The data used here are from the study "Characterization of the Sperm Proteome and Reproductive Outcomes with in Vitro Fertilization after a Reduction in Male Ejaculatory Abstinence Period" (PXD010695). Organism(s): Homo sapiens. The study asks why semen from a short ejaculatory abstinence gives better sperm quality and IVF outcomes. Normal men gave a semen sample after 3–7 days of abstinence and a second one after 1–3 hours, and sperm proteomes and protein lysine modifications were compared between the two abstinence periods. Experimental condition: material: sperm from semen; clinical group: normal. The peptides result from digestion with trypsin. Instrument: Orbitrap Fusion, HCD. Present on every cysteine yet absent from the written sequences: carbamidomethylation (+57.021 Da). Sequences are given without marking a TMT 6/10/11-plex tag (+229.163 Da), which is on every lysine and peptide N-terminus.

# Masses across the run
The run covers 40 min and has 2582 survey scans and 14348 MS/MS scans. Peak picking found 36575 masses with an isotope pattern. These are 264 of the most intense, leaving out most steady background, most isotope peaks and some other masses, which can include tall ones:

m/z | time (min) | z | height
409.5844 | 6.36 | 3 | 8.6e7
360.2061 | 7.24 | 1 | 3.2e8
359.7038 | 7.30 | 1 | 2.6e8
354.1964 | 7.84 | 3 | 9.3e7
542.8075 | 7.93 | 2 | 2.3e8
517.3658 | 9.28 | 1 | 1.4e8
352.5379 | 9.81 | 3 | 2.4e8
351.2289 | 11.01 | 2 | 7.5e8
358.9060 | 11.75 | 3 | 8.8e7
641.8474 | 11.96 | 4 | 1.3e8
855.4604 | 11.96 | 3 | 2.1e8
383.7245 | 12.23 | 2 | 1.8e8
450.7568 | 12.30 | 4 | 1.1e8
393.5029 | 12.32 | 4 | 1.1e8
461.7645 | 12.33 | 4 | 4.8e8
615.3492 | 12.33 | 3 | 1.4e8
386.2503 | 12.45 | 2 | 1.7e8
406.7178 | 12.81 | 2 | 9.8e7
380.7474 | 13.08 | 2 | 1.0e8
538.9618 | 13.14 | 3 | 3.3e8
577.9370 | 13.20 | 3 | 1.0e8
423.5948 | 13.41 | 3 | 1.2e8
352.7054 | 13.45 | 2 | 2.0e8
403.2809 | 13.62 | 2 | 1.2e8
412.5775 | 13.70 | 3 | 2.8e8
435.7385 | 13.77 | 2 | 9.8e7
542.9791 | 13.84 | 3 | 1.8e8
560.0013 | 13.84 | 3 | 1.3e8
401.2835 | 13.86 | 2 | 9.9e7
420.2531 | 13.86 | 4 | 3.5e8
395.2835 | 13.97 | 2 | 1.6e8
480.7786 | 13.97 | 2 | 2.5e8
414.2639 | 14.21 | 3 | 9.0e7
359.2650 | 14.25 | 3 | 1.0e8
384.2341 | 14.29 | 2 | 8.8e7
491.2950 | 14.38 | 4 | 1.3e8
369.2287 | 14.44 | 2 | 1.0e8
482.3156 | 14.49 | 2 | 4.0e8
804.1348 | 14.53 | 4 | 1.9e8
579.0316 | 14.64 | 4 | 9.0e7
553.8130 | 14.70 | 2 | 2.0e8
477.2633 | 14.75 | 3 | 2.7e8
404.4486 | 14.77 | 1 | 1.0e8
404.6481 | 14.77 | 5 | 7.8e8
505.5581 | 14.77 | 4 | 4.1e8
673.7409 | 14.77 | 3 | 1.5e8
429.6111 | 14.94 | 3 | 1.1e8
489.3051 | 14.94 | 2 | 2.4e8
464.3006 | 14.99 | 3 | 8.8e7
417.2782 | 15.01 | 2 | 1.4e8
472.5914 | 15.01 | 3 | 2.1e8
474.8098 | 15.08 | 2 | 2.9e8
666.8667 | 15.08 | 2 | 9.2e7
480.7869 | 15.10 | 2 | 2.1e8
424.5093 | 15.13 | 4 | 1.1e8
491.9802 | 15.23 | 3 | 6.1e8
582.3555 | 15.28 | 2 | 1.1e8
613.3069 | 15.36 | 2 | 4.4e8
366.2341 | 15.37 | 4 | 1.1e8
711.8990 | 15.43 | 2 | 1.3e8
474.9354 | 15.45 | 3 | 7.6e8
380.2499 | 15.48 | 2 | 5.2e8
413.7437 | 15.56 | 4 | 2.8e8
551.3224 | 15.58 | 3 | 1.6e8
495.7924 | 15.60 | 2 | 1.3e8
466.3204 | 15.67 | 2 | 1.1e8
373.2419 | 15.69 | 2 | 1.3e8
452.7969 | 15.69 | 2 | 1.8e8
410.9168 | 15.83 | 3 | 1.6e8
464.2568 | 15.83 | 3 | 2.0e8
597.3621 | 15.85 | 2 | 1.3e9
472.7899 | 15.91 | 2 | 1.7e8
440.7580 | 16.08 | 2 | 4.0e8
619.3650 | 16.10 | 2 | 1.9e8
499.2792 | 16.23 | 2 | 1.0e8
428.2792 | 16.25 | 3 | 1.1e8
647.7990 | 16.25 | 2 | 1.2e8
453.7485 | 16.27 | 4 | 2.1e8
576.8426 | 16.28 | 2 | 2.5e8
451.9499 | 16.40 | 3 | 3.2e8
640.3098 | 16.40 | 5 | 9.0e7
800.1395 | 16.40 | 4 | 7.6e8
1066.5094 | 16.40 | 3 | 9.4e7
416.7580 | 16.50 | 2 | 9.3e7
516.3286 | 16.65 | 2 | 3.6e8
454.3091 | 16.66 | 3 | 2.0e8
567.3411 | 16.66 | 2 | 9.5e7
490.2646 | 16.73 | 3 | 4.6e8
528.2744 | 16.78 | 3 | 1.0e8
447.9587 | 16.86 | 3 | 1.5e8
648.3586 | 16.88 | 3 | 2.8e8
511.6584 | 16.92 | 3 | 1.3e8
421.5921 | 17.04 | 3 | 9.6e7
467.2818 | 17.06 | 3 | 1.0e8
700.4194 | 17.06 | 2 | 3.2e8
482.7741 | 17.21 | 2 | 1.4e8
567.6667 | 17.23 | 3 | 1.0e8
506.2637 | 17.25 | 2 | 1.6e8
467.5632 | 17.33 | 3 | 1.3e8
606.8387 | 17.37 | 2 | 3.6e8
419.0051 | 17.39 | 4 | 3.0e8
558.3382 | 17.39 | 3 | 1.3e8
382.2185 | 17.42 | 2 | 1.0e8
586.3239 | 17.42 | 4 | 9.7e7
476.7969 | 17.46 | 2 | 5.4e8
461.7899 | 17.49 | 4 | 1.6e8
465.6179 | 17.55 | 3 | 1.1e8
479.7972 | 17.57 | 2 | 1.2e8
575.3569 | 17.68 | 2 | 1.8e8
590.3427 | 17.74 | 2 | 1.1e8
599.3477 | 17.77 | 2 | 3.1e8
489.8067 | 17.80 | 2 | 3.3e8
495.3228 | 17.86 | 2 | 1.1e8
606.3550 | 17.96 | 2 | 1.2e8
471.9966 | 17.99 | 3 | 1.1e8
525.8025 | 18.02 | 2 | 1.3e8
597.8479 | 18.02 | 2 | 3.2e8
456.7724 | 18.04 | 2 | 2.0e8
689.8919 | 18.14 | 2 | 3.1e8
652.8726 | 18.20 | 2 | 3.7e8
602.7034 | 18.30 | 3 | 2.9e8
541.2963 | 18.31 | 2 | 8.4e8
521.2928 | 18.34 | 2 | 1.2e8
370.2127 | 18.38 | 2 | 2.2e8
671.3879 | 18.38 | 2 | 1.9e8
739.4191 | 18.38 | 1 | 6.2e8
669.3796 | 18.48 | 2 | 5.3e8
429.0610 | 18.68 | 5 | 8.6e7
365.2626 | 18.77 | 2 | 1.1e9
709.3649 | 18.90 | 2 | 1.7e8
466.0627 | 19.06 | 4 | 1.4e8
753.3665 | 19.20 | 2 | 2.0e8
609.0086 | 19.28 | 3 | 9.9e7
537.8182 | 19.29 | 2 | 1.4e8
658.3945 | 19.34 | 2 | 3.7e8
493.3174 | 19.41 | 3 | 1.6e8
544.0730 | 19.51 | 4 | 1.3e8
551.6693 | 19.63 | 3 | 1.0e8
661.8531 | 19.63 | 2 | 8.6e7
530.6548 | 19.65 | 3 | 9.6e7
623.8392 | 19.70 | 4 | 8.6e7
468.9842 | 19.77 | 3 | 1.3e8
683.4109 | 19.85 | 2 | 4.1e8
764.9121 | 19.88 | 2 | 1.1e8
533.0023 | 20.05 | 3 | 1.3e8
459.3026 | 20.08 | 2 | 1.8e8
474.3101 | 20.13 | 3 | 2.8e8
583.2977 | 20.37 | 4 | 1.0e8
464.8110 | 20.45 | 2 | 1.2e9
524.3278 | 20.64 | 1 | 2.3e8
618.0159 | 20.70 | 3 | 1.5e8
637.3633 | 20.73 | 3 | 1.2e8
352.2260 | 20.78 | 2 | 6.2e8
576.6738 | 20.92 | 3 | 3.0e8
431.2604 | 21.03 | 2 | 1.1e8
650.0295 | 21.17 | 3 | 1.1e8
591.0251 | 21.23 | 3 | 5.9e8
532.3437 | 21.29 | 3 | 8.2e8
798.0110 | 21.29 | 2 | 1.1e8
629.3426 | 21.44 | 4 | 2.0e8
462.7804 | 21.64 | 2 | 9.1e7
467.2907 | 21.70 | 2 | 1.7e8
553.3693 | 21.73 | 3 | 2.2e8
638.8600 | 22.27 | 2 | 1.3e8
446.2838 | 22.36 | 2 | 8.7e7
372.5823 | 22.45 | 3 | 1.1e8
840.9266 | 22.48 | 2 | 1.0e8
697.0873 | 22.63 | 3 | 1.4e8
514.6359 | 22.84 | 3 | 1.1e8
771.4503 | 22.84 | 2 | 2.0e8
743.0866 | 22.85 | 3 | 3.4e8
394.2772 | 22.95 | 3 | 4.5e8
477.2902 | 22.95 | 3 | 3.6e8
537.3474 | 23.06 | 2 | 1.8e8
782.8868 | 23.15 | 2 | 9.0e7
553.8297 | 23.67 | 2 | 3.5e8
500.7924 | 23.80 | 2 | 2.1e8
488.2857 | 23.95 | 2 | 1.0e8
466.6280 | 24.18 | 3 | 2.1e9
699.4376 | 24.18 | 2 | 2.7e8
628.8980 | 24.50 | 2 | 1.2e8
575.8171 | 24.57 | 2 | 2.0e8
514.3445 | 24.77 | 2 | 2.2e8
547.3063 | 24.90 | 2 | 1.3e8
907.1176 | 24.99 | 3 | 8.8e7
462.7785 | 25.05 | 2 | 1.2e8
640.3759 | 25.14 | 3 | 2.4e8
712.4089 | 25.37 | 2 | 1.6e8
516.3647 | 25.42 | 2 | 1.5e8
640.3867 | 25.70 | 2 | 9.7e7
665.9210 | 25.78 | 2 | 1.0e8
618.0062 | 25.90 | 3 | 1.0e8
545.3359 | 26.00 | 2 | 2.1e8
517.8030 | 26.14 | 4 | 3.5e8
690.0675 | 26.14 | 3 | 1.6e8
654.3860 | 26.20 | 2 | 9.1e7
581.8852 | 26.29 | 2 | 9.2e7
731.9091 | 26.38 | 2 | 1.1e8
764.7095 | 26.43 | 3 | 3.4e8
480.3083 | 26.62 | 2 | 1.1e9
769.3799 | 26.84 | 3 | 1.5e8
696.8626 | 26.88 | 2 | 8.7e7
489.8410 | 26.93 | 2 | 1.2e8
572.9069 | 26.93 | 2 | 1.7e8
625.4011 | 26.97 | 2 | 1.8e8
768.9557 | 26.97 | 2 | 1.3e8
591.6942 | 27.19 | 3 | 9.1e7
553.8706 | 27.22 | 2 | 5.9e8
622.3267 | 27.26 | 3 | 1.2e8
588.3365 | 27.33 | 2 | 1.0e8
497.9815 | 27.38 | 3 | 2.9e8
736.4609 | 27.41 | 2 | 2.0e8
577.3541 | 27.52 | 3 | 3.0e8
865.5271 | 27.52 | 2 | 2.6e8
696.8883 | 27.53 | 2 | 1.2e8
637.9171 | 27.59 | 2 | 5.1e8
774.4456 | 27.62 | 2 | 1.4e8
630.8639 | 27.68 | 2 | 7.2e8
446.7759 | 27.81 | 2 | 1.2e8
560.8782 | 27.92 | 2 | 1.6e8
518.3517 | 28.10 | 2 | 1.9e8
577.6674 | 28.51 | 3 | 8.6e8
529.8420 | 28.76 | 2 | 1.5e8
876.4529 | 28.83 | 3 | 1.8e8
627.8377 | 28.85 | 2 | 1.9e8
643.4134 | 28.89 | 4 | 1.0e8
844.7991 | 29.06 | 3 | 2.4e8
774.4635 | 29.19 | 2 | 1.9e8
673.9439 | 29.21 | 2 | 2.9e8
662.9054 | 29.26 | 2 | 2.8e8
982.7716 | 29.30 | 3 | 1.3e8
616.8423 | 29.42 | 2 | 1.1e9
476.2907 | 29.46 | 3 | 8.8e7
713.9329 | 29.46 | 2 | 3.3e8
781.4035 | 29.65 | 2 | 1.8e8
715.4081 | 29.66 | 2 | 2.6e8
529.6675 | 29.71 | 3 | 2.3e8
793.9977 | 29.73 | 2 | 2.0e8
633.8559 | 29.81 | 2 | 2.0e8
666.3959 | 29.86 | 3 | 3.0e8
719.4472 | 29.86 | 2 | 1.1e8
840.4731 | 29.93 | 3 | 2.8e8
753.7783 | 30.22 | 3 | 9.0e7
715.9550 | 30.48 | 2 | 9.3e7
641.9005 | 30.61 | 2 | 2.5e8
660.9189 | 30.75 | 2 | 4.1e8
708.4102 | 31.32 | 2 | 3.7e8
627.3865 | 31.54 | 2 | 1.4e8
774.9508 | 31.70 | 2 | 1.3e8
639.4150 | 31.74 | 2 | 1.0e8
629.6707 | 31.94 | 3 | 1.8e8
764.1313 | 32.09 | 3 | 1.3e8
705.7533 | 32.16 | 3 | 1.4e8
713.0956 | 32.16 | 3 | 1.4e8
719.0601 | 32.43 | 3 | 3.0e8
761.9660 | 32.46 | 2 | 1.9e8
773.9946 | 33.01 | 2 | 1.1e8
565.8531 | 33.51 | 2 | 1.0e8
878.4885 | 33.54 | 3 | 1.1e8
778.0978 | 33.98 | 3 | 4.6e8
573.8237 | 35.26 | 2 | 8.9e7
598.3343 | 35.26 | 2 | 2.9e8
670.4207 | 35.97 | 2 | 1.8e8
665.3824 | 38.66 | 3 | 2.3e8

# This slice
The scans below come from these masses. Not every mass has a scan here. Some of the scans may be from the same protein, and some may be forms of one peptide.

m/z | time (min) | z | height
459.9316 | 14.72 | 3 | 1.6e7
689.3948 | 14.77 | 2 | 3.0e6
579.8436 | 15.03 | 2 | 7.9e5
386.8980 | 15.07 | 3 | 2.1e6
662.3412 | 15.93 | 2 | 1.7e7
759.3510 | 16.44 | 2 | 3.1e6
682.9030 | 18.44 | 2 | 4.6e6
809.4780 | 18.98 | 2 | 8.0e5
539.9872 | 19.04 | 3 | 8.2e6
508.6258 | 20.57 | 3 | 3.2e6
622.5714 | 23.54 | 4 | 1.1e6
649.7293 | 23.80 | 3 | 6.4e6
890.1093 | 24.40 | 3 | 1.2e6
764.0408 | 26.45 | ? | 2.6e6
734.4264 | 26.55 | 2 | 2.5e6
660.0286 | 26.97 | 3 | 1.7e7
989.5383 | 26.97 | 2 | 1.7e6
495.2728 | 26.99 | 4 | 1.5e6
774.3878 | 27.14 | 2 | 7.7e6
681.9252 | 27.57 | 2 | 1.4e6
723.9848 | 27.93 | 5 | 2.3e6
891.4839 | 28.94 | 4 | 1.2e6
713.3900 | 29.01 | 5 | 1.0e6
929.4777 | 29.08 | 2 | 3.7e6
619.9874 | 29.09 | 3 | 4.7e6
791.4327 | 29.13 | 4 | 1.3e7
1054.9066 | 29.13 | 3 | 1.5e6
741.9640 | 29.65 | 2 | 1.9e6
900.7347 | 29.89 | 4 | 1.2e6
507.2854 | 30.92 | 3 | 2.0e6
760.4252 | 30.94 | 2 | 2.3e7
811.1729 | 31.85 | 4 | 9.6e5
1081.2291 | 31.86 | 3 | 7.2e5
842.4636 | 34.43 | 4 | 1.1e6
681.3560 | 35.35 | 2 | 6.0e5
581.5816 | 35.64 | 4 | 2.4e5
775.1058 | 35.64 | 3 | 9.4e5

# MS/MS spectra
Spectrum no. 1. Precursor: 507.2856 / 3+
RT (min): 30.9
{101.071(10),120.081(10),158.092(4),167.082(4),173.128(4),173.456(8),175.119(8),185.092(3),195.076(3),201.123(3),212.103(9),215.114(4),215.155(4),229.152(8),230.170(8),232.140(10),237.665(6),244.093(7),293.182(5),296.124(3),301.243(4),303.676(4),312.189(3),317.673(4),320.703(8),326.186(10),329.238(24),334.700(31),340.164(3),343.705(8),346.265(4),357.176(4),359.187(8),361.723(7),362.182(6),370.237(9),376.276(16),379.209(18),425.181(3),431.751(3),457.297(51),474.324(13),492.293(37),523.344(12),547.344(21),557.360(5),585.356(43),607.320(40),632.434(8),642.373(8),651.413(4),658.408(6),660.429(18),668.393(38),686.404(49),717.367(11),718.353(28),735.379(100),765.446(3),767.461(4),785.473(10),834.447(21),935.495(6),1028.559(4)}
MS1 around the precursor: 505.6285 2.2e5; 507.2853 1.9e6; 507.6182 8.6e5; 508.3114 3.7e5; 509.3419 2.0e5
Peak annotations: 101.071 immonium Q; 120.081 immonium F; 158.092 y(1)-NH3; 173.128 internal TV-CO; 175.119 y(1); 201.123 internal TV; 215.114 y(2)-NH3; 230.170 intact tag; 232.140 y(2); 244.093 internal QD; 301.243 a(1); 329.238 b(1); 357.176 internal QDL; 359.187 y(6)-H2O++; 362.182 y(3)-NH3; 379.209 y(3); 457.297 b(2); 492.293 y(4); 557.360 a(3); 585.356 b(3); 607.320 y(5); 658.408 a(4); 668.393 b(4)-H2O; 686.404 b(4); 717.367 y(6)-H2O; 718.353 y(6)-NH3; 735.379 y(6); 767.461 b(5)-H2O; 785.473 b(5); 834.447 y(7); 935.495 y(8); 1028.559 b(7)
Proposed sequence: VQQTVQDLFGR (very strong, 99%)
Source protein: Stress-70 protein, mitochondrial (HSPA9, P38646)

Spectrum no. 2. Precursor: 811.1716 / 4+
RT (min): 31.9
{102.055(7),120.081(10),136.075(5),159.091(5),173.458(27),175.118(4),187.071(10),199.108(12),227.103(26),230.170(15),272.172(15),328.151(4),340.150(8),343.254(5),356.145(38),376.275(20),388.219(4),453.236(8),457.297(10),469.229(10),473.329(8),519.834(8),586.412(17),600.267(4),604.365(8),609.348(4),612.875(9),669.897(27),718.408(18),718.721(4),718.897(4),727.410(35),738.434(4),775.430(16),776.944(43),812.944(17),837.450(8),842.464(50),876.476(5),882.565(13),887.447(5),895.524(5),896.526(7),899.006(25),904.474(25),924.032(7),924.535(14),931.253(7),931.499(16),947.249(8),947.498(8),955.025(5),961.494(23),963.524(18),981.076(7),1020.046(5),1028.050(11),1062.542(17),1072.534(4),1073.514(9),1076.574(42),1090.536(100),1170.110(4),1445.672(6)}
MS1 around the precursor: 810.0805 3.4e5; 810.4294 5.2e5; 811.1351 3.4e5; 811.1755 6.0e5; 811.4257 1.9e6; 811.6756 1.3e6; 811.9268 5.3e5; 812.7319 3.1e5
Peak annotations: 102.055 immonium E; 120.081 immonium F; 159.091 immonium W; 187.071 internal GE; 199.108 internal EP-CO; 227.103 internal EP; 230.170 intact tag; 343.254 b(1); 356.145 internal EPE; 376.275 y(1); 457.297 b(2); 469.229 internal PEEL; 519.834 y(7)++; 586.412 y(3); 600.267 internal PEELM; 604.365 b(3); 612.875 y(8)++; 669.897 y(9)++; 718.408 b(4); 718.897 y(10)-NH3++; 727.410 y(10)++; 775.430 b(5); 776.944 y(11)++; 842.464 y(12)++; 876.476 a(6); 882.565 y(6); 887.447 b(6)-NH3; 899.006 y(13)++; 904.474 b(6); 961.494 b(7); 963.524 y(14)++; 1028.050 y(15)++; 1062.542 a(8); 1072.534 b(8)-H2O; 1073.514 b(8)-NH3; 1076.574 y(16)++; 1090.536 b(8); 1445.672 b(11)
Proposed sequence: LNFNGEGEPEELMVDNWRPAQPLK (very strong, 98%)
Source protein: Carbonic anhydrase 2 (CA2, P00918)

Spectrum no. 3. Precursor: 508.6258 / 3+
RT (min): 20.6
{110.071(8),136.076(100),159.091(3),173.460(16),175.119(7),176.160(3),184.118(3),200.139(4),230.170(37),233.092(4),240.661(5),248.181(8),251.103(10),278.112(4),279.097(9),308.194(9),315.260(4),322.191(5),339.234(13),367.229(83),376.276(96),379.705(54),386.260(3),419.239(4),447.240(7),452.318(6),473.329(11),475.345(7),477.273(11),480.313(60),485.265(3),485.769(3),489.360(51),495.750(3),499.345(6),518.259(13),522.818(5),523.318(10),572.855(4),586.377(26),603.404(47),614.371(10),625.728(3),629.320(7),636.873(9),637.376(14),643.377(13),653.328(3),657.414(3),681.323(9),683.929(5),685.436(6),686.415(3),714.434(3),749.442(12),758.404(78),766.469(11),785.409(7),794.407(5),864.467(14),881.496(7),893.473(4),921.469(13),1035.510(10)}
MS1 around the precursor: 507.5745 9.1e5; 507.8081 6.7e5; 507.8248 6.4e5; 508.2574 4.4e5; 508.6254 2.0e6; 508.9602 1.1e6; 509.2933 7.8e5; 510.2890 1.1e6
Peak annotations: 110.071 immonium H; 136.076 immonium Y; 184.118 b(1)++; 230.170 intact tag; 240.661 b(2)++; 251.103 internal YD-CO; 278.112 internal YN; 279.097 internal YD; 322.191 b(3)++; 339.234 a(1); 367.229 b(1); 376.276 y(1); 379.705 b(4)++; 452.318 a(2); 480.313 b(2); 489.360 y(2); 518.259 b(6)++; 586.377 y(3)-NH3; 603.404 y(3); 643.377 b(3); 749.442 y(4)-NH3; 758.404 b(4); 766.469 y(4); 864.467 y(5)-NH3; 881.496 y(5); 893.473 a(5); 921.469 b(5); 1035.510 b(6)
Proposed sequence: HIYDYNLK (very strong, 99%)
Source protein: Actin-related protein T3 (ACTRT3, Q9BYD9)

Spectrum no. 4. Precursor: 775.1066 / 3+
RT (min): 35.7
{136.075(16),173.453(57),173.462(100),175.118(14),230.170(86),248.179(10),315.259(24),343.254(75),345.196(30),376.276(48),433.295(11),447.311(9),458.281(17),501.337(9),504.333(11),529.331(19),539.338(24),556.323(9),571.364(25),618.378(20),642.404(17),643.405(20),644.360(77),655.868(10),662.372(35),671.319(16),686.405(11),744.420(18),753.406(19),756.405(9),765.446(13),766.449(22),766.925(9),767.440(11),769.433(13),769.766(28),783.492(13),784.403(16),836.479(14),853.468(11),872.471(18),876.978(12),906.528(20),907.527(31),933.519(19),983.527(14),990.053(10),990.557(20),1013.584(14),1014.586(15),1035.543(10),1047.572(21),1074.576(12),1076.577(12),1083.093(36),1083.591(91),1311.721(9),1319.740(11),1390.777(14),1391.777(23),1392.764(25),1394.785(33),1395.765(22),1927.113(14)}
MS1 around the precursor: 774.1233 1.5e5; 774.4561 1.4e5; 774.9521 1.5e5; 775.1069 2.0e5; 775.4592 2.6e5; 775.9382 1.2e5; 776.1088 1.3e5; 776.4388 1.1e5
Peak annotations: 230.170 intact tag; 345.196 b(1); 376.276 y(1); 447.311 y(2); 458.281 b(2); 571.364 b(3); 618.378 y(4); 655.868 y(10)++; 756.405 y(12)++; 765.446 y(5); 769.433 parent-NH3+++; 769.766 parent-NH3+++ isotope; 836.479 y(6); 876.978 y(14)++; 933.519 y(15)++; 990.053 y(16)++; 990.557 y(16)++ isotope; 1013.584 b(7); 1014.586 b(7) isotope
Proposed sequence: DIILQSNPLLEAFGNAK, carrying a sodium ion in place of a proton (+21.982 Da) at an undetermined site (strong, 90%)
Source protein: Unconventional myosin-Ie (MYO1E, Q12965) (or a close relative)

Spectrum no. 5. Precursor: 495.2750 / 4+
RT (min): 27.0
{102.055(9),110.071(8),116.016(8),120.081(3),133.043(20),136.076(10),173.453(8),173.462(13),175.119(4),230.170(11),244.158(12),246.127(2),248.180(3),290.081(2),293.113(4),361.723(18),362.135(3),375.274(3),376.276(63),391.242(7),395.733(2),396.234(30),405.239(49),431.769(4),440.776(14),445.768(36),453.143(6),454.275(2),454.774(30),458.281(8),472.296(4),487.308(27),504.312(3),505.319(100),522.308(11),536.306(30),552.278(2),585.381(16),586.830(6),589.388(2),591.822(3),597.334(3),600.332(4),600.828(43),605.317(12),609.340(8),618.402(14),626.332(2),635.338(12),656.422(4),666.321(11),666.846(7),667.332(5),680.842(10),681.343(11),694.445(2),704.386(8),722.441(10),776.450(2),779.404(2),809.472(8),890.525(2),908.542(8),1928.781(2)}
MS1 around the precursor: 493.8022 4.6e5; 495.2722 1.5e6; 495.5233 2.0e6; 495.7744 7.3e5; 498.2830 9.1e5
Peak annotations: 102.055 immonium E; 110.071 immonium H; 133.043 immonium C(cam); 136.076 immonium Y; 230.170 intact tag; 244.158 y(2)-H2O++; 290.081 internal EC; 293.113 internal YE; 361.723 b(4)++; 376.276 y(1); 396.234 b(5)-H2O++; 405.239 b(5)++; 445.768 b(6)-H2O++; 453.143 internal YEC; 454.774 b(6)++; 472.296 b(2); 487.308 y(2)-H2O; 505.319 y(2); 536.306 b(7)++; 585.381 b(3); 591.822 b(8)-H2O++; 600.828 b(8)++; 618.402 y(3); 680.842 b(9)++; 681.343 b(9)++ isotope; 694.445 a(4); 722.441 b(4); 809.472 b(5); 890.525 b(6)-H2O; 908.542 b(6)
Proposed sequence: EILHSVYECIEK (very strong, 99%)
Source protein: Glycerol kinase 3 (GK3, Q14409) (or a close relative)

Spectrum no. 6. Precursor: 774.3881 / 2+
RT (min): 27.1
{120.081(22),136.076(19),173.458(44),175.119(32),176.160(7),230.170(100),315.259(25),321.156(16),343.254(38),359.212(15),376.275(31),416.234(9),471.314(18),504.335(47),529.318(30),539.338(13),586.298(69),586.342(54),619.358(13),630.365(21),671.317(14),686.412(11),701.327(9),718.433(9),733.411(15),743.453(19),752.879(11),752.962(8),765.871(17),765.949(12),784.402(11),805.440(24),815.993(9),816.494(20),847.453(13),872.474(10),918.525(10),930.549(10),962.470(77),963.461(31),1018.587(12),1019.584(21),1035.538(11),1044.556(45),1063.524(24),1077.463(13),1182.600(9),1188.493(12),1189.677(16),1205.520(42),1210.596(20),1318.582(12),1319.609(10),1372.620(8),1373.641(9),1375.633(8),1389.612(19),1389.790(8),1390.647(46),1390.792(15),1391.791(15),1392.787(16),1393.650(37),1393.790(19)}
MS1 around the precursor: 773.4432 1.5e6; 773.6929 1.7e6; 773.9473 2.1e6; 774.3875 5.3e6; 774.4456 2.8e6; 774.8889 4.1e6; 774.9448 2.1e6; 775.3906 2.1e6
Peak annotations: 120.081 immonium F; 136.076 immonium Y; 175.119 y(1); 230.170 intact tag; 315.259 a(1); 321.156 y(2)-NH3; 343.254 b(1); 471.314 b(2); 586.298 y(4); 586.342 b(3); 701.327 y(5); 733.411 b(4); 765.871 parent-NH3++; 847.453 b(5); 962.470 b(6); 1035.538 a(7); 1063.524 b(7); 1077.463 y(8); 1182.600 a(8); 1188.493 y(9)-NH3; 1205.520 y(9); 1210.596 b(8); 1373.641 b(9)
Proposed sequence: IQDFNDTFYR (very strong, 99%)
Source protein: NEDD8-activating enzyme E1 catalytic subunit (UBA3, Q8TBC4)

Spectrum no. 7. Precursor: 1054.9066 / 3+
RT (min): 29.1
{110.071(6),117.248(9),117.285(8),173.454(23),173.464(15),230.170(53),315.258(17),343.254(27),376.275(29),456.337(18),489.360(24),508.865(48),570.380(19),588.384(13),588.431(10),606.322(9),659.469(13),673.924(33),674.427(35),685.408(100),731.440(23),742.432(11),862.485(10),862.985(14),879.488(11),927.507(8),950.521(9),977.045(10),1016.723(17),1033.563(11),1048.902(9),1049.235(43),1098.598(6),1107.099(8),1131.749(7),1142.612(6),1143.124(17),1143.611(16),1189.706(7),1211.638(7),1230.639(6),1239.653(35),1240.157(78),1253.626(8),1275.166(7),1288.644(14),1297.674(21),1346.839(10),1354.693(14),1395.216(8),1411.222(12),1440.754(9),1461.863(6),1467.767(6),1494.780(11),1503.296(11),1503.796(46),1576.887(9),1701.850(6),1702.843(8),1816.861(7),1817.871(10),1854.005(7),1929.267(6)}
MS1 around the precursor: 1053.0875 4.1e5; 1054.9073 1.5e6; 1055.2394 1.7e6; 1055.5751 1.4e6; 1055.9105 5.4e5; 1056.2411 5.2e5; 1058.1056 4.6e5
Peak annotations: 110.071 immonium H; 230.170 intact tag; 315.258 a(1); 343.254 b(1); 376.275 y(1); 456.337 b(2); 489.360 y(2); 508.865 y(5)++; 570.380 b(3); 588.431 y(3); 606.322 b(9)++; 659.469 y(4); 673.924 y(8)++; 674.427 y(8)++ isotope; 685.408 b(4); 731.440 y(9)++; 742.432 b(5); 862.485 y(11)++; 862.985 y(11)++ isotope; 879.488 b(6); 950.521 b(7); 1016.723 y(5); 1033.563 y(14)++; 1048.902 parent-H2O+++; 1049.235 parent-NH3+++; 1107.099 y(15)++; 1131.749 y(6); 1142.612 y(16)++; 1211.638 b(9); 1230.639 y(18)-H2O++; 1239.653 y(18)++; 1240.157 y(18)++ isotope; 1288.644 y(19)-NH3++; 1346.839 y(8); 1461.863 y(9); 1576.887 y(10); 1701.850 b(13); 1702.843 b(13) isotope; 1816.861 b(14); 1817.871 b(14) isotope
Proposed sequence: ILNN[Deamidated]GHAFNVEFDDSQDKAVLK (very strong, 99%)
Source protein: Carbonic anhydrase 2 (CA2, P00918)

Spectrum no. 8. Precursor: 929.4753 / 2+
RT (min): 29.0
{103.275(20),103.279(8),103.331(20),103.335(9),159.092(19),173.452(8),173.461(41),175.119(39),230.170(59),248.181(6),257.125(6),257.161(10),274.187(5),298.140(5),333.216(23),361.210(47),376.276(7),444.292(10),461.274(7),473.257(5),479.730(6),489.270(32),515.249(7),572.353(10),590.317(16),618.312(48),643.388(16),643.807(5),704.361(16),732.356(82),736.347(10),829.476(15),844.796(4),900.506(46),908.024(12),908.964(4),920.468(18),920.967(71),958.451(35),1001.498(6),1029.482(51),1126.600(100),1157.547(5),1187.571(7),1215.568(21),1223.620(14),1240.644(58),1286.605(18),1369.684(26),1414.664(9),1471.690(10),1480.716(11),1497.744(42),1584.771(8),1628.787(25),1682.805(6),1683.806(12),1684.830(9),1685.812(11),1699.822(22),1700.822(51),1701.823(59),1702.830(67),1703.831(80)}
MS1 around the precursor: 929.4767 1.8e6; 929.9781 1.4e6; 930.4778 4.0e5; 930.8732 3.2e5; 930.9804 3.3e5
Peak annotations: 159.092 immonium W; 175.119 y(1); 230.170 intact tag; 257.125 internal AQG; 257.161 y(2)-NH3; 274.187 y(2); 298.140 internal PEA; 333.216 a(1); 361.210 b(1); 444.292 y(4); 461.274 a(2); 489.270 b(2); 572.353 y(5); 590.317 a(3); 618.312 b(3); 643.388 y(6); 704.361 a(4); 732.356 b(4); 829.476 y(7); 900.506 y(8); 920.468 parent-H2O++; 920.967 parent-NH3++; 958.451 b(6); 1001.498 a(7); 1029.482 b(7); 1126.600 y(10); 1187.571 a(8); 1215.568 b(8); 1223.620 y(11)-NH3; 1240.644 y(11); 1286.605 b(9); 1369.684 y(12); 1414.664 b(10); 1471.690 b(11); 1480.716 y(13)-NH3; 1497.744 y(13); 1584.771 b(12)
Proposed sequence: MQENPEAWAQGIVR (very strong, 99%)
Source protein: Cytosolic 5'-nucleotidase 1B (NT5C1B, Q96P26)

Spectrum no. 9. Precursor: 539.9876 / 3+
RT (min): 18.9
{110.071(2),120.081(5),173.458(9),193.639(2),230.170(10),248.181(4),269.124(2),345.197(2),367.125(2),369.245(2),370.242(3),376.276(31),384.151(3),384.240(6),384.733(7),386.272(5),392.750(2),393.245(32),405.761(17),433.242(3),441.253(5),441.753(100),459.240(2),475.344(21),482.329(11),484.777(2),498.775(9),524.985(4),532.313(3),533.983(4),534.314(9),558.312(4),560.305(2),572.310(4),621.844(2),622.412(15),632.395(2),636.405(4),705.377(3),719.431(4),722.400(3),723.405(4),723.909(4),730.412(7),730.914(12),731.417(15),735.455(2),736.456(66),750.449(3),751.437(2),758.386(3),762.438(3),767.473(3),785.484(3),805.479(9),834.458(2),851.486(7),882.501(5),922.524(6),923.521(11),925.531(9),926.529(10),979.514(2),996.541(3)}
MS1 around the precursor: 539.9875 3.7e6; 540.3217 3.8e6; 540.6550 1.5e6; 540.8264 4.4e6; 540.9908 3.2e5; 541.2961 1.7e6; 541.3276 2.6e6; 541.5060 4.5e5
Peak annotations: 120.081 immonium F; 193.639 b(1)++; 230.170 intact tag; 269.124 internal PGN; 376.276 y(1); 384.151 internal PGNN[Deamidated]; 384.240 b(5)++; 386.272 b(1); 433.242 b(6)-NH3++; 441.753 b(6)++; 475.344 y(2); 482.329 b(2)-NH3; 498.775 b(7)++; 533.983 parent-H2O+++; 534.314 parent-NH3+++; 560.305 y(8)++; 572.310 b(8)++; 621.844 b(9)++; 622.412 y(3); 636.405 b(4)-NH3; 719.431 y(4)-NH3; 736.456 y(4); 750.449 b(5)-NH3; 767.473 b(5); 834.458 y(5)-NH3; 851.486 y(5); 882.501 b(6); 979.514 b(7)-NH3; 996.541 b(7)
Proposed sequence: RIPGNN[Deamidated]NFVK (very strong, 99%)
Source protein: Glycerol kinase 3 (GK3, Q14409) (or a close relative)

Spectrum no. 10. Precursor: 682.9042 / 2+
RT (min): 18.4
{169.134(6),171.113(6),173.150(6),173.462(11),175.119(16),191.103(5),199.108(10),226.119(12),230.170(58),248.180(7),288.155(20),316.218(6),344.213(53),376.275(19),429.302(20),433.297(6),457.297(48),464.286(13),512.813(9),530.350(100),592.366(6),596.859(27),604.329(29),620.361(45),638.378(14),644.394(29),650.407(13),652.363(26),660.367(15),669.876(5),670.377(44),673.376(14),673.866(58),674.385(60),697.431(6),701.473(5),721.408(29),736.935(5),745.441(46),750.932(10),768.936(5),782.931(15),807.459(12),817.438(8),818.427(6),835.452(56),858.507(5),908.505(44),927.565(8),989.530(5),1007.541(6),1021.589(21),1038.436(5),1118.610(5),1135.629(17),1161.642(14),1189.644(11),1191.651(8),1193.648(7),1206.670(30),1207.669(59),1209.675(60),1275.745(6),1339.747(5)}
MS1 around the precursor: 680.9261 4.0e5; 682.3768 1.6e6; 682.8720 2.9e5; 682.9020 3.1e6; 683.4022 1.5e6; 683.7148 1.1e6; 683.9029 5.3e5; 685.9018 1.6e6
Peak annotations: 230.170 intact tag; 316.218 a(1); 344.213 b(1); 376.275 y(1); 429.302 a(2); 433.297 y(2); 457.297 b(2); 530.350 y(3); 592.366 a(3); 620.361 b(3); 644.394 y(4); 674.385 parent-NH3++; 721.408 b(4); 745.441 y(5); 807.459 a(5); 817.438 b(5)-H2O; 818.427 b(5)-NH3; 835.452 b(5); 908.505 y(6); 989.530 b(7); 1021.589 y(7)
Proposed sequence: NLYTNPGK (strong, 90%)
Source protein: Cilia-and flagella-associated protein 96 (CFAP96, A7E2U8)

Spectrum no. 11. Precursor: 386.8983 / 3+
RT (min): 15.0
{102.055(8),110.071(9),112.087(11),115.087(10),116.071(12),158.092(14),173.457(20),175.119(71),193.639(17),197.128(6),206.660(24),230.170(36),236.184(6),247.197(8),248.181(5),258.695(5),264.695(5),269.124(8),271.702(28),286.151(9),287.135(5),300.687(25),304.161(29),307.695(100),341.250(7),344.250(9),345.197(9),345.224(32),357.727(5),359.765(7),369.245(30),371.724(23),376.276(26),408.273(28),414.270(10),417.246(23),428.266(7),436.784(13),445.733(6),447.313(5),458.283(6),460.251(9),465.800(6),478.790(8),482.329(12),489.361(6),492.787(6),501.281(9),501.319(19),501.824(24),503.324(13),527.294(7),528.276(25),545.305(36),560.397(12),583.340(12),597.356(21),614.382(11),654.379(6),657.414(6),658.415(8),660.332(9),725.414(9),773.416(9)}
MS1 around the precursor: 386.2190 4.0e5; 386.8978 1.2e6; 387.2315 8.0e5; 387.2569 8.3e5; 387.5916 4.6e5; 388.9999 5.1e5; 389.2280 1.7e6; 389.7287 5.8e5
Peak annotations: 102.055 immonium E; 112.087 immonium R-NH3; 158.092 y(1)-NH3; 175.119 y(1); 193.639 b(1)++; 230.170 intact tag; 286.151 y(2)-H2O; 287.135 y(2)-NH3; 304.161 y(2); 307.695 b(3)++; 371.724 b(4)++; 417.246 y(3); 428.266 b(5)++; 482.329 b(2)-NH3; 492.787 b(6)++; 527.294 y(4)-H2O; 528.276 y(4)-NH3; 545.305 y(4); 597.356 b(3)-NH3; 614.382 b(3); 660.332 y(5); 725.414 b(4)-NH3; 773.416 y(6)
Proposed sequence: RLDQLER (very strong, 99%)
Source protein: Coiled-coil domain-containing protein 124 (CCDC124, Q96CT7)

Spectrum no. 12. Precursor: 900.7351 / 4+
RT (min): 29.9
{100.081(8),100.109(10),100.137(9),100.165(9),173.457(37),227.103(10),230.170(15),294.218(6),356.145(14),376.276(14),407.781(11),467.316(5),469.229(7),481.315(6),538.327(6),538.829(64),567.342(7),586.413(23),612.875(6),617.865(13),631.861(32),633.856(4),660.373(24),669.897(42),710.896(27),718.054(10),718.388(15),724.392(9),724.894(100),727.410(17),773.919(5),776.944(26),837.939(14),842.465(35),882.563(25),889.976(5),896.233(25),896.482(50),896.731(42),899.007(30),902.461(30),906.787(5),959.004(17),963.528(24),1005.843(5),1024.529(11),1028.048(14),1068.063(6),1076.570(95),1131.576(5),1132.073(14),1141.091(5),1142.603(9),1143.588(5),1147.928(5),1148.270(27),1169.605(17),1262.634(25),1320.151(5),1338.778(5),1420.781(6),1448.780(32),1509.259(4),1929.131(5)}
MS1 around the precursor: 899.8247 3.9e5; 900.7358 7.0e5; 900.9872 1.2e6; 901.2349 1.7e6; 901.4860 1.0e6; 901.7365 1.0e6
Against scan 2, the neutral mass is about 358.25 Da heavier. Recurring here: that scan's y(9)++, y(10)++, y(11)++, y(12)++, y(13)++, y(14)++, y(15)++ and y(16)++. Moved by the same mass: that scan's b(8) to 1448.780 (b(9) here).
Peak annotations: 227.103 internal EP; 230.170 intact tag; 294.218 b(1)++; 356.145 internal EPE; 376.276 y(1); 407.781 b(3)++; 469.229 internal PEEL; 481.315 b(4)++; 538.829 b(5)++; 567.342 b(6)++; 586.413 y(3); 612.875 y(8)++; 631.861 b(7)++; 660.373 b(8)++; 669.897 y(9)++; 718.054 y(16)+++; 718.388 y(16)+++ isotope; 724.894 b(9)++; 727.410 y(10)++; 776.944 y(11)++; 837.939 b(11)++; 842.465 y(12)++; 882.563 y(6); 896.233 parent-H2O++++; 896.482 parent-NH3++++; 896.731 parent-NH3++++ isotope; 899.007 y(13)++; 902.461 b(12)++; 906.787 b(19)+++; 959.004 b(13)++; 963.528 y(14)++; 1024.529 b(14)++; 1028.048 y(15)++; 1068.063 y(16)-NH3++; 1076.570 y(16)++; 1131.576 b(16)++; 1132.073 b(16)++ isotope; 1141.091 y(17)++; 1169.605 y(18)++; 1262.634 y(20)++; 1320.151 y(21)++; 1338.778 y(9); 1420.781 a(9); 1448.780 b(9)
Proposed sequence: KLNFN[Deamidated]GEGEPEELMVDNWRPAQPLK (very strong, 99%)
Source protein: Carbonic anhydrase 2 (CA2, P00918)

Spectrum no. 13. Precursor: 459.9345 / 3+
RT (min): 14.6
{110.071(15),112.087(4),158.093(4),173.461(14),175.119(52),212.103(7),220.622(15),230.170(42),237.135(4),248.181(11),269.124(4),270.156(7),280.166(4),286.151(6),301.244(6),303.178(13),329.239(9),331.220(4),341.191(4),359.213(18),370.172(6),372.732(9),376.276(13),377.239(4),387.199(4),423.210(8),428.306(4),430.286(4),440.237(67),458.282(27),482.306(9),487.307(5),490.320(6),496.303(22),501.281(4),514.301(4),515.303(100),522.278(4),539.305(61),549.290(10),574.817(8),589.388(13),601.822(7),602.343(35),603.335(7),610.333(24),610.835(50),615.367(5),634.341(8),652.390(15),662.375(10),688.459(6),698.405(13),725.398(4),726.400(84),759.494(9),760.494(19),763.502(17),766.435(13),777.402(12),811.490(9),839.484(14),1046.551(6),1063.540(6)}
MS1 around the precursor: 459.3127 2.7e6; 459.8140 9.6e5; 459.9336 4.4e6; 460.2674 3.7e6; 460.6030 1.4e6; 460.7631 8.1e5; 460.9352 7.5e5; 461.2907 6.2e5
Peak annotations: 110.071 immonium H; 112.087 immonium R-NH3; 158.093 y(1)-NH3; 175.119 y(1); 212.103 internal PN; 220.622 y(3)++; 230.170 intact tag; 237.135 internal VH; 269.124 internal GPN; 270.156 y(4)++; 286.151 y(2)-NH3; 303.178 y(2); 331.220 a(1); 359.213 b(1); 423.210 y(3)-NH3; 430.286 a(2); 440.237 y(3); 458.282 b(2); 487.307 a(3); 515.303 b(3); 522.278 y(4)-NH3; 539.305 y(4); 602.343 b(9)++; 652.390 y(5); 698.405 a(5); 726.400 b(5); 766.435 y(6); 811.490 a(6); 839.484 b(6)
Proposed sequence: EVGPNIVHQR (strong, 90%)
Source protein: Actin-related protein T3 (ACTRT3, Q9BYD9)

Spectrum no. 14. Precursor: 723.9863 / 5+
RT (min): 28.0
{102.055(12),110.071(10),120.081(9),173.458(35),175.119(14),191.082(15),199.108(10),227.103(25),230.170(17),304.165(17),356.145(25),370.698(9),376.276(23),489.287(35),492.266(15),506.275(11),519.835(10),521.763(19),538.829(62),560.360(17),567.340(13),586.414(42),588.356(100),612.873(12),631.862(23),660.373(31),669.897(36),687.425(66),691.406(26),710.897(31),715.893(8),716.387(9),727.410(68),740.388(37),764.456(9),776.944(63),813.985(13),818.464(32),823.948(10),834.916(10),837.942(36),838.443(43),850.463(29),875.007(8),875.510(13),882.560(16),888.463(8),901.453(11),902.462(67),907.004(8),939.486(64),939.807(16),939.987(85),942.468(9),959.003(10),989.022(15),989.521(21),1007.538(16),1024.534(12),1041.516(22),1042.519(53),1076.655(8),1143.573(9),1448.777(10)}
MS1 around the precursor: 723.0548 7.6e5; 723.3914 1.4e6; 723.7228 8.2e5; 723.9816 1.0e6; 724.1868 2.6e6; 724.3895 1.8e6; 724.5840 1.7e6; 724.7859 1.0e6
Relative to scan 12, this peptide measures about 15.98 Da heavier. Shared peaks include that scan's b(13)++, y(1), y(3), y(6), y(8)++, y(9)++, y(10)++ and y(11)++. Moved by the same mass, divided by the ion's charge: that scan's y(12)++ to 850.463, y(13)++ to 907.004.
Peak annotations: 102.055 immonium E; 120.081 immonium F; 230.170 intact tag; 356.145 internal EPE; 376.276 y(1); 519.835 y(7)++; 538.829 b(5)++; 567.340 b(6)++; 586.414 y(3); 612.873 y(8)++; 631.862 b(7)++; 660.373 b(8)++; 669.897 y(9)++; 715.893 b(9)-H2O++; 716.387 b(9)-NH3++; 727.410 y(10)++; 776.944 y(11)++; 818.464 y(12)-CH4SO++; 837.942 b(11)++; 838.443 b(11)++ isotope; 850.463 y(12)++; 875.007 y(13)-CH4SO++; 875.510 y(13)-CH4SO++ isotope; 882.560 y(6); 902.462 b(12)++; 907.004 y(13)++; 959.003 b(13)++; 1076.655 b(5); 1448.777 b(9)
Proposed sequence: KLNFN[Deamidated]GEGEPEELM[Oxidation]VDNWRPAQPLK (strong, 90%); alternatively KLN[Deamidated]FNGEGEPEELM[Oxidation]VDNWRPAQPLK (very weak, 5%)
Source protein: Carbonic anhydrase 2 (CA2, P00918)

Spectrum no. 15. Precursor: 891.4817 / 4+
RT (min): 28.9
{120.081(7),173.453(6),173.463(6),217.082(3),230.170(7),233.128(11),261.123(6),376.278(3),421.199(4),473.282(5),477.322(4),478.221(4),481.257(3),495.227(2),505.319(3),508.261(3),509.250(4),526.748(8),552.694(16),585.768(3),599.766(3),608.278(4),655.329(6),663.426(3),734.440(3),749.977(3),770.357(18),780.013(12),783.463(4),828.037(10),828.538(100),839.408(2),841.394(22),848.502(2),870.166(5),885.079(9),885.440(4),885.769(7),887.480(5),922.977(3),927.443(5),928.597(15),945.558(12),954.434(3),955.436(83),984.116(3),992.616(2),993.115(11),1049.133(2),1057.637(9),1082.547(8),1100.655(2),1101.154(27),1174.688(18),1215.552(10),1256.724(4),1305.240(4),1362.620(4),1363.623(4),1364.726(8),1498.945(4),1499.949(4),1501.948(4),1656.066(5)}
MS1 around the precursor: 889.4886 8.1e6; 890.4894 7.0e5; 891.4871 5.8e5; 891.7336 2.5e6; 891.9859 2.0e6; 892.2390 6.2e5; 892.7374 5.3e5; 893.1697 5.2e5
Peak annotations: 120.081 immonium F; 217.082 internal SE; 230.170 intact tag; 233.128 internal PY-CO; 261.123 internal PY; 376.278 y(1); 495.227 internal PYFS; 505.319 y(2); 508.261 b(2); 552.694 y(8)+++; 655.329 b(3); 734.440 y(13)+++; 770.357 b(4); 780.013 y(7)++; 783.463 y(14)+++; 828.538 y(8)++; 841.394 b(5); 870.166 y(16)+++; 885.079 y(9)++; 927.443 a(6); 928.597 y(10)++; 955.436 b(6); 984.116 y(11)-H2O++; 993.115 y(11)++; 1049.133 y(12)-NH3++; 1057.637 y(12)++; 1101.154 y(13)++; 1174.688 y(14)++; 1215.552 b(8); 1362.620 b(9); 1363.623 b(9) isotope; 1656.066 y(8)
Proposed sequence: DYFDANPYFSEESLPPIKKEEK (very strong, 99%)
Source protein: Cilia-and flagella-associated protein 96 (CFAP96, A7E2U8)

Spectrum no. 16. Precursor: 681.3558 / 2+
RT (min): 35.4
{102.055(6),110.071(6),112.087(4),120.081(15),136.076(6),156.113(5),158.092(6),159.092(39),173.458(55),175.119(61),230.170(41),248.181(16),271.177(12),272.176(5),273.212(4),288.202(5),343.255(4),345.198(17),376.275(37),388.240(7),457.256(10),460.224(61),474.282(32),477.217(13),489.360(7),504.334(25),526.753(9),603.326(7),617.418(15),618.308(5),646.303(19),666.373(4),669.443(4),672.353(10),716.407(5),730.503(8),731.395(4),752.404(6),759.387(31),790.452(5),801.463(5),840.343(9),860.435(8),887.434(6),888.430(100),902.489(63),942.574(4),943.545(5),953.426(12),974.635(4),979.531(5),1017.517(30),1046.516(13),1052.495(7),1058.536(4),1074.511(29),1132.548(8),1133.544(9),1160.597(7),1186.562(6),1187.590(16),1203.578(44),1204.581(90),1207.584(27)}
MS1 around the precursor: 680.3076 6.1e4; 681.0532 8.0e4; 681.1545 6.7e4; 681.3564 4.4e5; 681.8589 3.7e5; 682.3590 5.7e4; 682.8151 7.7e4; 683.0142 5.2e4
Peak annotations: 102.055 immonium E; 112.087 immonium R-NH3; 158.092 y(1)-NH3; 159.092 immonium W; 175.119 y(1); 230.170 intact tag; 271.177 y(2)-NH3; 288.202 y(2); 345.198 b(1); 457.256 y(3)-NH3; 460.224 b(2); 474.282 y(3); 603.326 y(4); 618.308 a(3); 646.303 b(3); 672.353 parent-H2O++; 716.407 y(5); 731.395 a(4); 759.387 b(4); 860.435 a(5); 888.430 b(5); 902.489 y(6); 1017.517 y(7); 1046.516 a(6); 1074.511 b(6); 1187.590 b(7)
Proposed sequence: DDWLEWLR (very strong, 99%)
Source protein: Serine/threonine-protein kinase mTOR (MTOR, P42345)

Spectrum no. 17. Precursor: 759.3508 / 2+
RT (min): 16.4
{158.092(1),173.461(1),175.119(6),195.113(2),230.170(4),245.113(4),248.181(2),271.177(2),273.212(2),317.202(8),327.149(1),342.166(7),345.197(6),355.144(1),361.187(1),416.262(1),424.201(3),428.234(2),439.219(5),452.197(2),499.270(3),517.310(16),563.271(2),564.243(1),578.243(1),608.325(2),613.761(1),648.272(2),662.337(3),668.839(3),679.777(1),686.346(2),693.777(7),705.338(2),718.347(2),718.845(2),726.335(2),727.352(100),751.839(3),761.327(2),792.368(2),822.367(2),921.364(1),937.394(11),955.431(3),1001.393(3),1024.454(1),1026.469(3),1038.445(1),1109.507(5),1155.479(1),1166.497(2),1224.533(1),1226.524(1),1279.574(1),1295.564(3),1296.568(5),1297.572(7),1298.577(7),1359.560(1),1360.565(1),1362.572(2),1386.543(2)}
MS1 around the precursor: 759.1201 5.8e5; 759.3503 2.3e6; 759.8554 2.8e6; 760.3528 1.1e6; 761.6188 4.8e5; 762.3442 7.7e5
Peak annotations: 158.092 y(1)-NH3; 175.119 y(1); 230.170 intact tag; 271.177 y(2)-NH3; 317.202 a(1); 345.197 b(1); 416.262 y(3); 428.234 b(2)-CH4SO; 499.270 b(3)-CH4SO; 517.310 y(4); 563.271 b(3); 662.337 b(4)-CH4SO; 726.335 b(4); 727.352 parent-CH4SO++; 792.368 y(6); 822.367 b(5)-CH4SO; 937.394 b(6)-CH4SO; 955.431 y(7); 1001.393 b(6); 1026.469 y(8); 1038.445 b(7)-CH4SO; 1109.507 y(9)-CH4SO; 1166.497 b(8)-CH4SO
Proposed sequence: DM[Oxidation]AYCDTQLR (very strong, 99%)
Source protein: Cytosolic 5'-nucleotidase 1B (NT5C1B, Q96P26)

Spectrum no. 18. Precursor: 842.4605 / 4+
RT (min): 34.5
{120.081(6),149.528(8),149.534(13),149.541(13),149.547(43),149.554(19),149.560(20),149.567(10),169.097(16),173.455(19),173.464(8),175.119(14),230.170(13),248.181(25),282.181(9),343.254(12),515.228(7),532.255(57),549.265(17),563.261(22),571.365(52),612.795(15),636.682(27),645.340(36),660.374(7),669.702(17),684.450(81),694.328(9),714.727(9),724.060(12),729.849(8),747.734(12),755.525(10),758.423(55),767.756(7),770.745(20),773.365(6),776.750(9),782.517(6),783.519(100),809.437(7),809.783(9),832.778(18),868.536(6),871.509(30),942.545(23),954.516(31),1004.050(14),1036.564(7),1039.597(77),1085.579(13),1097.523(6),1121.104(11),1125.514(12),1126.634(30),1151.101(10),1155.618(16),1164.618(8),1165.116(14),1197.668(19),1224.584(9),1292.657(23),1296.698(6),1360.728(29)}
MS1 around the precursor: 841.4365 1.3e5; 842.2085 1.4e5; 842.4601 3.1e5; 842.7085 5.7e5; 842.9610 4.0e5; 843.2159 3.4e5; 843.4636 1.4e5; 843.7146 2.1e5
Peak annotations: 175.119 y(1); 230.170 intact tag; 282.181 internal PAI; 515.228 y(4)-NH3; 532.255 y(4); 645.340 y(5); 758.423 y(6); 871.509 y(7); 942.545 y(8); 1039.597 y(9); 1126.634 y(10); 1197.668 y(11); 1360.728 y(12)
Proposed sequence: ARIIDLVPWDDGSTHVYASPAILLPMER isolated at M+2 (strong, 90%)
Source protein: Sperm microtubule inner protein 8 (SPMIP8, Q6URK8)

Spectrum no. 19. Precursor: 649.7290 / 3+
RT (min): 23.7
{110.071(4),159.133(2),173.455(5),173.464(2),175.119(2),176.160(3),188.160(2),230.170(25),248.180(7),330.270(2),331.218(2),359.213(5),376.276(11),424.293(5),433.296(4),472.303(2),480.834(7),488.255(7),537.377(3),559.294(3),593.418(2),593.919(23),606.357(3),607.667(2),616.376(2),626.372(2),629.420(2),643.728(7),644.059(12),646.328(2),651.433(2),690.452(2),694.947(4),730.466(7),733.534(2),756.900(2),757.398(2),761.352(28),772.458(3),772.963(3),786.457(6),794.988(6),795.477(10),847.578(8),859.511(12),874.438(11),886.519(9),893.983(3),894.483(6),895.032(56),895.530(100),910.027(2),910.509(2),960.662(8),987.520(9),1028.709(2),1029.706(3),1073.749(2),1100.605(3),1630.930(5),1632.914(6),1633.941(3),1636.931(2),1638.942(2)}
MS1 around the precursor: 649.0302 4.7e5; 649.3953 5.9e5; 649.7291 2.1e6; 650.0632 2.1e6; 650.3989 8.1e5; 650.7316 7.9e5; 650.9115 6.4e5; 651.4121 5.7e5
Peak annotations: 230.170 intact tag; 331.218 a(1); 359.213 b(1); 376.276 y(1); 424.293 y(3)++; 480.834 y(4)++; 488.255 b(2); 537.377 y(5)++; 559.294 b(3); 593.919 y(6)++; 643.728 parent-H2O+++; 644.059 parent-NH3+++; 646.328 b(4); 651.433 y(7)++; 694.947 y(8)++; 730.466 y(9)++; 733.534 y(2); 761.352 b(5); 786.457 b(10)++; 794.988 y(10)++; 847.578 y(3); 874.438 b(6); 960.662 y(4); 987.520 b(7); 1073.749 y(5); 1100.605 b(8)
Proposed sequence: EEASDLLLNKK (very strong, 99%)
Source protein: Unconventional myosin-Ie (MYO1E, Q12965)

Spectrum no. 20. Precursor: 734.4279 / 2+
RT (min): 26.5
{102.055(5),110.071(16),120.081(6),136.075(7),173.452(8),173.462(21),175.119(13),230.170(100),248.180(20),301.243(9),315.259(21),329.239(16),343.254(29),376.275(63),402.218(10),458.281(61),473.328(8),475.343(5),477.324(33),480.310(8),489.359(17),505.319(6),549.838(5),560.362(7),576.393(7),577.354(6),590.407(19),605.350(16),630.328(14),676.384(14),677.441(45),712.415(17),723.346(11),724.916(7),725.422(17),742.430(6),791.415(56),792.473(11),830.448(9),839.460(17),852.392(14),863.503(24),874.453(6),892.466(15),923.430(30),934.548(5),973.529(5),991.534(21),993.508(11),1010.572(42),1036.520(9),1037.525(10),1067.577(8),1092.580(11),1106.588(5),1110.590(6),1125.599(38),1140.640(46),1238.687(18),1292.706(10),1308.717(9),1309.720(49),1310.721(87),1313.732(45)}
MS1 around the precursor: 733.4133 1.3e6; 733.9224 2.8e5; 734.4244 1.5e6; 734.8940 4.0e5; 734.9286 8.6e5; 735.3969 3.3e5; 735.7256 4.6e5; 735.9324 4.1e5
Peak annotations: 120.081 immonium F; 230.170 intact tag; 315.259 a(1); 343.254 b(1); 376.275 y(1); 458.281 b(2); 477.324 y(2); 576.393 y(3); 577.354 a(3); 605.350 b(3); 676.384 b(4); 677.441 y(4); 725.422 parent-H2O++; 791.415 b(5); 792.473 y(5); 863.503 y(6); 874.453 b(6)-H2O; 892.466 b(6); 973.529 b(7)-H2O; 991.534 b(7); 1010.572 y(7); 1092.580 b(8); 1125.599 y(8)
Proposed sequence: IDFADTVTK (very strong, 99%)
Source protein: Unconventional myosin-Ie (MYO1E, Q12965)
Another precursor seems to contribute: NYTDEAIETDDLTIK [z=3] - 489.359 y(2); 590.407 y(3); 852.392 b(5); 923.430 b(6); 1036.520 b(7)

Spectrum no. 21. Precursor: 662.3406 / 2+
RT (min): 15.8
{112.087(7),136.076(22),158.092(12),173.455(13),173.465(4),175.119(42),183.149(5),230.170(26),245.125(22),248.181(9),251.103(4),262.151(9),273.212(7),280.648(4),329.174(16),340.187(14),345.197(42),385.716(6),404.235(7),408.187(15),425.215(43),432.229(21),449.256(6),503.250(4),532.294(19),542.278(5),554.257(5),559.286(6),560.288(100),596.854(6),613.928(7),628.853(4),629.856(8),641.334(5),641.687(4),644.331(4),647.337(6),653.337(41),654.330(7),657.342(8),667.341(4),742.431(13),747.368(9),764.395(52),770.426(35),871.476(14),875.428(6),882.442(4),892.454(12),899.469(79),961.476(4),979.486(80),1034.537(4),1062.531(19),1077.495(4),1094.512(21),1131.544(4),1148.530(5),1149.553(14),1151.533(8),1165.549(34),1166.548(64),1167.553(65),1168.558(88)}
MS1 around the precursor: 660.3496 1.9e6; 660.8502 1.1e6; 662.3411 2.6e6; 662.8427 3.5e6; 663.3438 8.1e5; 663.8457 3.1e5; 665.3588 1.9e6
Peak annotations: 112.087 immonium R-NH3; 136.076 immonium Y; 158.092 y(1)-NH3; 175.119 y(1); 230.170 intact tag; 245.125 y(2)-NH3; 251.103 internal YS; 262.151 y(2); 340.187 internal PLE; 345.197 b(1); 404.235 a(2); 408.187 y(3)-NH3; 425.215 y(3); 432.229 b(2); 503.250 internal PLEY; 532.294 a(3); 542.278 b(3)-H2O; 554.257 y(4); 560.288 b(3); 653.337 parent-H2O++; 657.342 b(4); 667.341 y(5); 742.431 a(5); 747.368 y(6)-NH3; 764.395 y(6); 770.426 b(5); 871.476 a(6); 875.428 y(7)-NH3; 882.442 b(6)-NH3; 892.454 y(7); 899.469 b(6); 961.476 y(8)-H2O; 979.486 y(8); 1034.537 a(7); 1062.531 b(7); 1131.544 b(8)-H2O; 1149.553 b(8)
Proposed sequence: DSQPLEYSR (very strong, 99%)
Source protein: Cytosolic 5'-nucleotidase 1B (NT5C1B, Q96P26)

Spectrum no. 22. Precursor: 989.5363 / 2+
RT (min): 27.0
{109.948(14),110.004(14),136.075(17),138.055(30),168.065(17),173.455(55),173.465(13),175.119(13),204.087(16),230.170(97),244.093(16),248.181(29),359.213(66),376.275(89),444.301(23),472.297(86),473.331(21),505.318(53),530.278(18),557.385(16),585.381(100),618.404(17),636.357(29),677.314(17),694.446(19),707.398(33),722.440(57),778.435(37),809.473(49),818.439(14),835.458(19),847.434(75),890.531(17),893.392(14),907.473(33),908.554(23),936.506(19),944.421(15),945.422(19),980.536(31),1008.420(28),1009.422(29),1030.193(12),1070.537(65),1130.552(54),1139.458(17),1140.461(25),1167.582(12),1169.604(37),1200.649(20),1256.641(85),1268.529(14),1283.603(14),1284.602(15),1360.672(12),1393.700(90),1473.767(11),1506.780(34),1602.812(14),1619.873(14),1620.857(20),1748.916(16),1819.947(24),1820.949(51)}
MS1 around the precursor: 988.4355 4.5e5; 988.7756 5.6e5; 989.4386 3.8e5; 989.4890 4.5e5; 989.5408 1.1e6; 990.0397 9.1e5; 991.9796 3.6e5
The same neutral mass as scan 5, in a different charge state and at about the same time. Shared peaks include that scan's b(2), b(3), b(4), b(5), y(1), y(2) and y(3).
Peak annotations: 136.075 immonium Y; 230.170 intact tag; 359.213 b(1); 376.275 y(1); 444.301 a(2); 472.297 b(2); 505.318 y(2); 557.385 a(3); 585.381 b(3); 618.404 y(3); 694.446 a(4); 722.440 b(4); 778.435 y(4); 809.473 b(5); 890.531 b(6)-H2O; 907.473 y(5); 980.536 parent-H2O++; 1070.537 y(6); 1169.604 y(7); 1200.649 b(8); 1256.641 y(8); 1360.672 b(9); 1393.700 y(9); 1473.767 b(10); 1506.780 y(10); 1602.812 b(11); 1619.873 y(11)
Proposed sequence: EILHSVYECIEK (very strong, 99%)
Source protein: Glycerol kinase 3 (GK3, Q14409) (or a close relative)
Another precursor seems to contribute: NADM[Oxidation]SEDMQQDAVDCATQAMEK [z=3] - 530.278 b(3); 636.357 y(3); 677.314 b(4); 707.398 y(4); 835.458 y(5); 893.392 b(6); 936.506 y(6); 1008.420 b(7); 1139.458 b(8)

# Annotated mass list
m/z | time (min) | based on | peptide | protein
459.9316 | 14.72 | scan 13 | EVGPNIVHQR | ACTRT3
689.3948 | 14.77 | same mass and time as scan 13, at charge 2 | EVGPNIVHQR | ACTRT3
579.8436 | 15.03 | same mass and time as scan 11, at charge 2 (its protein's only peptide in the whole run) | RLDQLER | CCDC124 (rests on one peptide)
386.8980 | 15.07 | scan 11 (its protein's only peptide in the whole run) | RLDQLER | CCDC124 (rests on one peptide)
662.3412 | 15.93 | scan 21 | DSQPLEYSR | NT5C1B
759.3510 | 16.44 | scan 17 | DM[Oxidation]AYCDTQLR | NT5C1B
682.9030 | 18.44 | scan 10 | NLYTNPGK | CFAP96
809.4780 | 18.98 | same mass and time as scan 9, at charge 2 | RIPGNN[Deamidated]NFVK | GK3 (or a close relative)
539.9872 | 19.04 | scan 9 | RIPGNN[Deamidated]NFVK | GK3 (or a close relative)
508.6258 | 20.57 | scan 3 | HIYDYNLK | ACTRT3
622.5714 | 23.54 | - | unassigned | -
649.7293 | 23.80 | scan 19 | EEASDLLLNKK | MYO1E
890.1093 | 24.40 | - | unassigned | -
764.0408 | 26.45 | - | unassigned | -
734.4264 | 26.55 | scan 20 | IDFADTVTK | MYO1E
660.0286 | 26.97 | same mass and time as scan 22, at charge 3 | EILHSVYECIEK | GK3 (or a close relative)
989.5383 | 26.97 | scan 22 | EILHSVYECIEK | GK3 (or a close relative)
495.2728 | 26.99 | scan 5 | EILHSVYECIEK | GK3 (or a close relative)
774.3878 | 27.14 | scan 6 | IQDFNDTFYR | UBA3
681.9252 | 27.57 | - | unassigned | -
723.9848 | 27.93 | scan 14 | KLNFN[Deamidated]GEGEPEELM[Oxidation]VDNWRPAQPLK (site uncertain) | CA2
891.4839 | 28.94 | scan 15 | DYFDANPYFSEESLPPIKKEEK | CFAP96
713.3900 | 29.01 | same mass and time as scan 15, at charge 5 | DYFDANPYFSEESLPPIKKEEK | CFAP96
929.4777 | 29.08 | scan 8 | MQENPEAWAQGIVR | NT5C1B
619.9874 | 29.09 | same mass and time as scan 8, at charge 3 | MQENPEAWAQGIVR | NT5C1B
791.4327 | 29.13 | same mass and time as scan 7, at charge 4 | ILNN[Deamidated]GHAFNVEFDDSQDKAVLK | CA2
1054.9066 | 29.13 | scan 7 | ILNN[Deamidated]GHAFNVEFDDSQDKAVLK | CA2
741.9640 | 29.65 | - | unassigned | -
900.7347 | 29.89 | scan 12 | KLNFN[Deamidated]GEGEPEELMVDNWRPAQPLK | CA2
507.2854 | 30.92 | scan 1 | VQQTVQDLFGR | HSPA9
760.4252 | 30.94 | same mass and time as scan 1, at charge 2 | VQQTVQDLFGR | HSPA9
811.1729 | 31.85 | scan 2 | LNFNGEGEPEELMVDNWRPAQPLK | CA2
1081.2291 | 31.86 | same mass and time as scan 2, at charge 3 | LNFNGEGEPEELMVDNWRPAQPLK | CA2
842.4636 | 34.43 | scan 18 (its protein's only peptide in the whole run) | ARIIDLVPWDDGSTHVYASPAILLPMER isolated at M+2 | SPMIP8 (rests on one peptide)
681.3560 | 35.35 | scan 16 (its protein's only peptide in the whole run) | DDWLEWLR | MTOR (rests on one peptide)
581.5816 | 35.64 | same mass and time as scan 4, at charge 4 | DIILQSNPLLEAFGNAK plus a sodium ion in place of a proton (+21.982 Da), site not determined | MYO1E (or a close relative)
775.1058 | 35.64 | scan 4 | DIILQSNPLLEAFGNAK with a sodium ion in place of a proton (+21.982 Da); the site is not settled | MYO1E (or a close relative)

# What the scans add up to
- Scans 2, 7, 12 and 14: 3 peptides of Carbonic anhydrase 2 (CA2, P00918). These scans cover residues 59-80 and 227-251 of its 260 residues.
- Scans 3 and 13: 2 peptides of Actin-related protein T3 (ACTRT3, Q9BYD9). These scans cover residues 87-94 and 361-370 of its 372 residues.
- Scans 4, 19 and 20: 3 peptides of Unconventional myosin-Ie (MYO1E, Q12965). These scans cover residues 144-160, 720-730 and 764-772 of its 1108 residues. 1 of the peptides could also come from a close relative.
- Scans 5, 9 and 22: 2 peptides of Glycerol kinase 3 (GK3, Q14409). These scans cover residues 59-70 and 129-138 of its 553 residues. Each could also come from a close relative.
- Scans 8, 17 and 21: 3 peptides of Cytosolic 5'-nucleotidase 1B (NT5C1B, Q96P26). These scans cover residues 209-222, 229-237 and 454-463 of its 610 residues.
- Scans 10 and 15: 2 peptides of Cilia-and flagella-associated protein 96 (CFAP96, A7E2U8). These scans cover residues 140-147 and 201-222 of its 309 residues.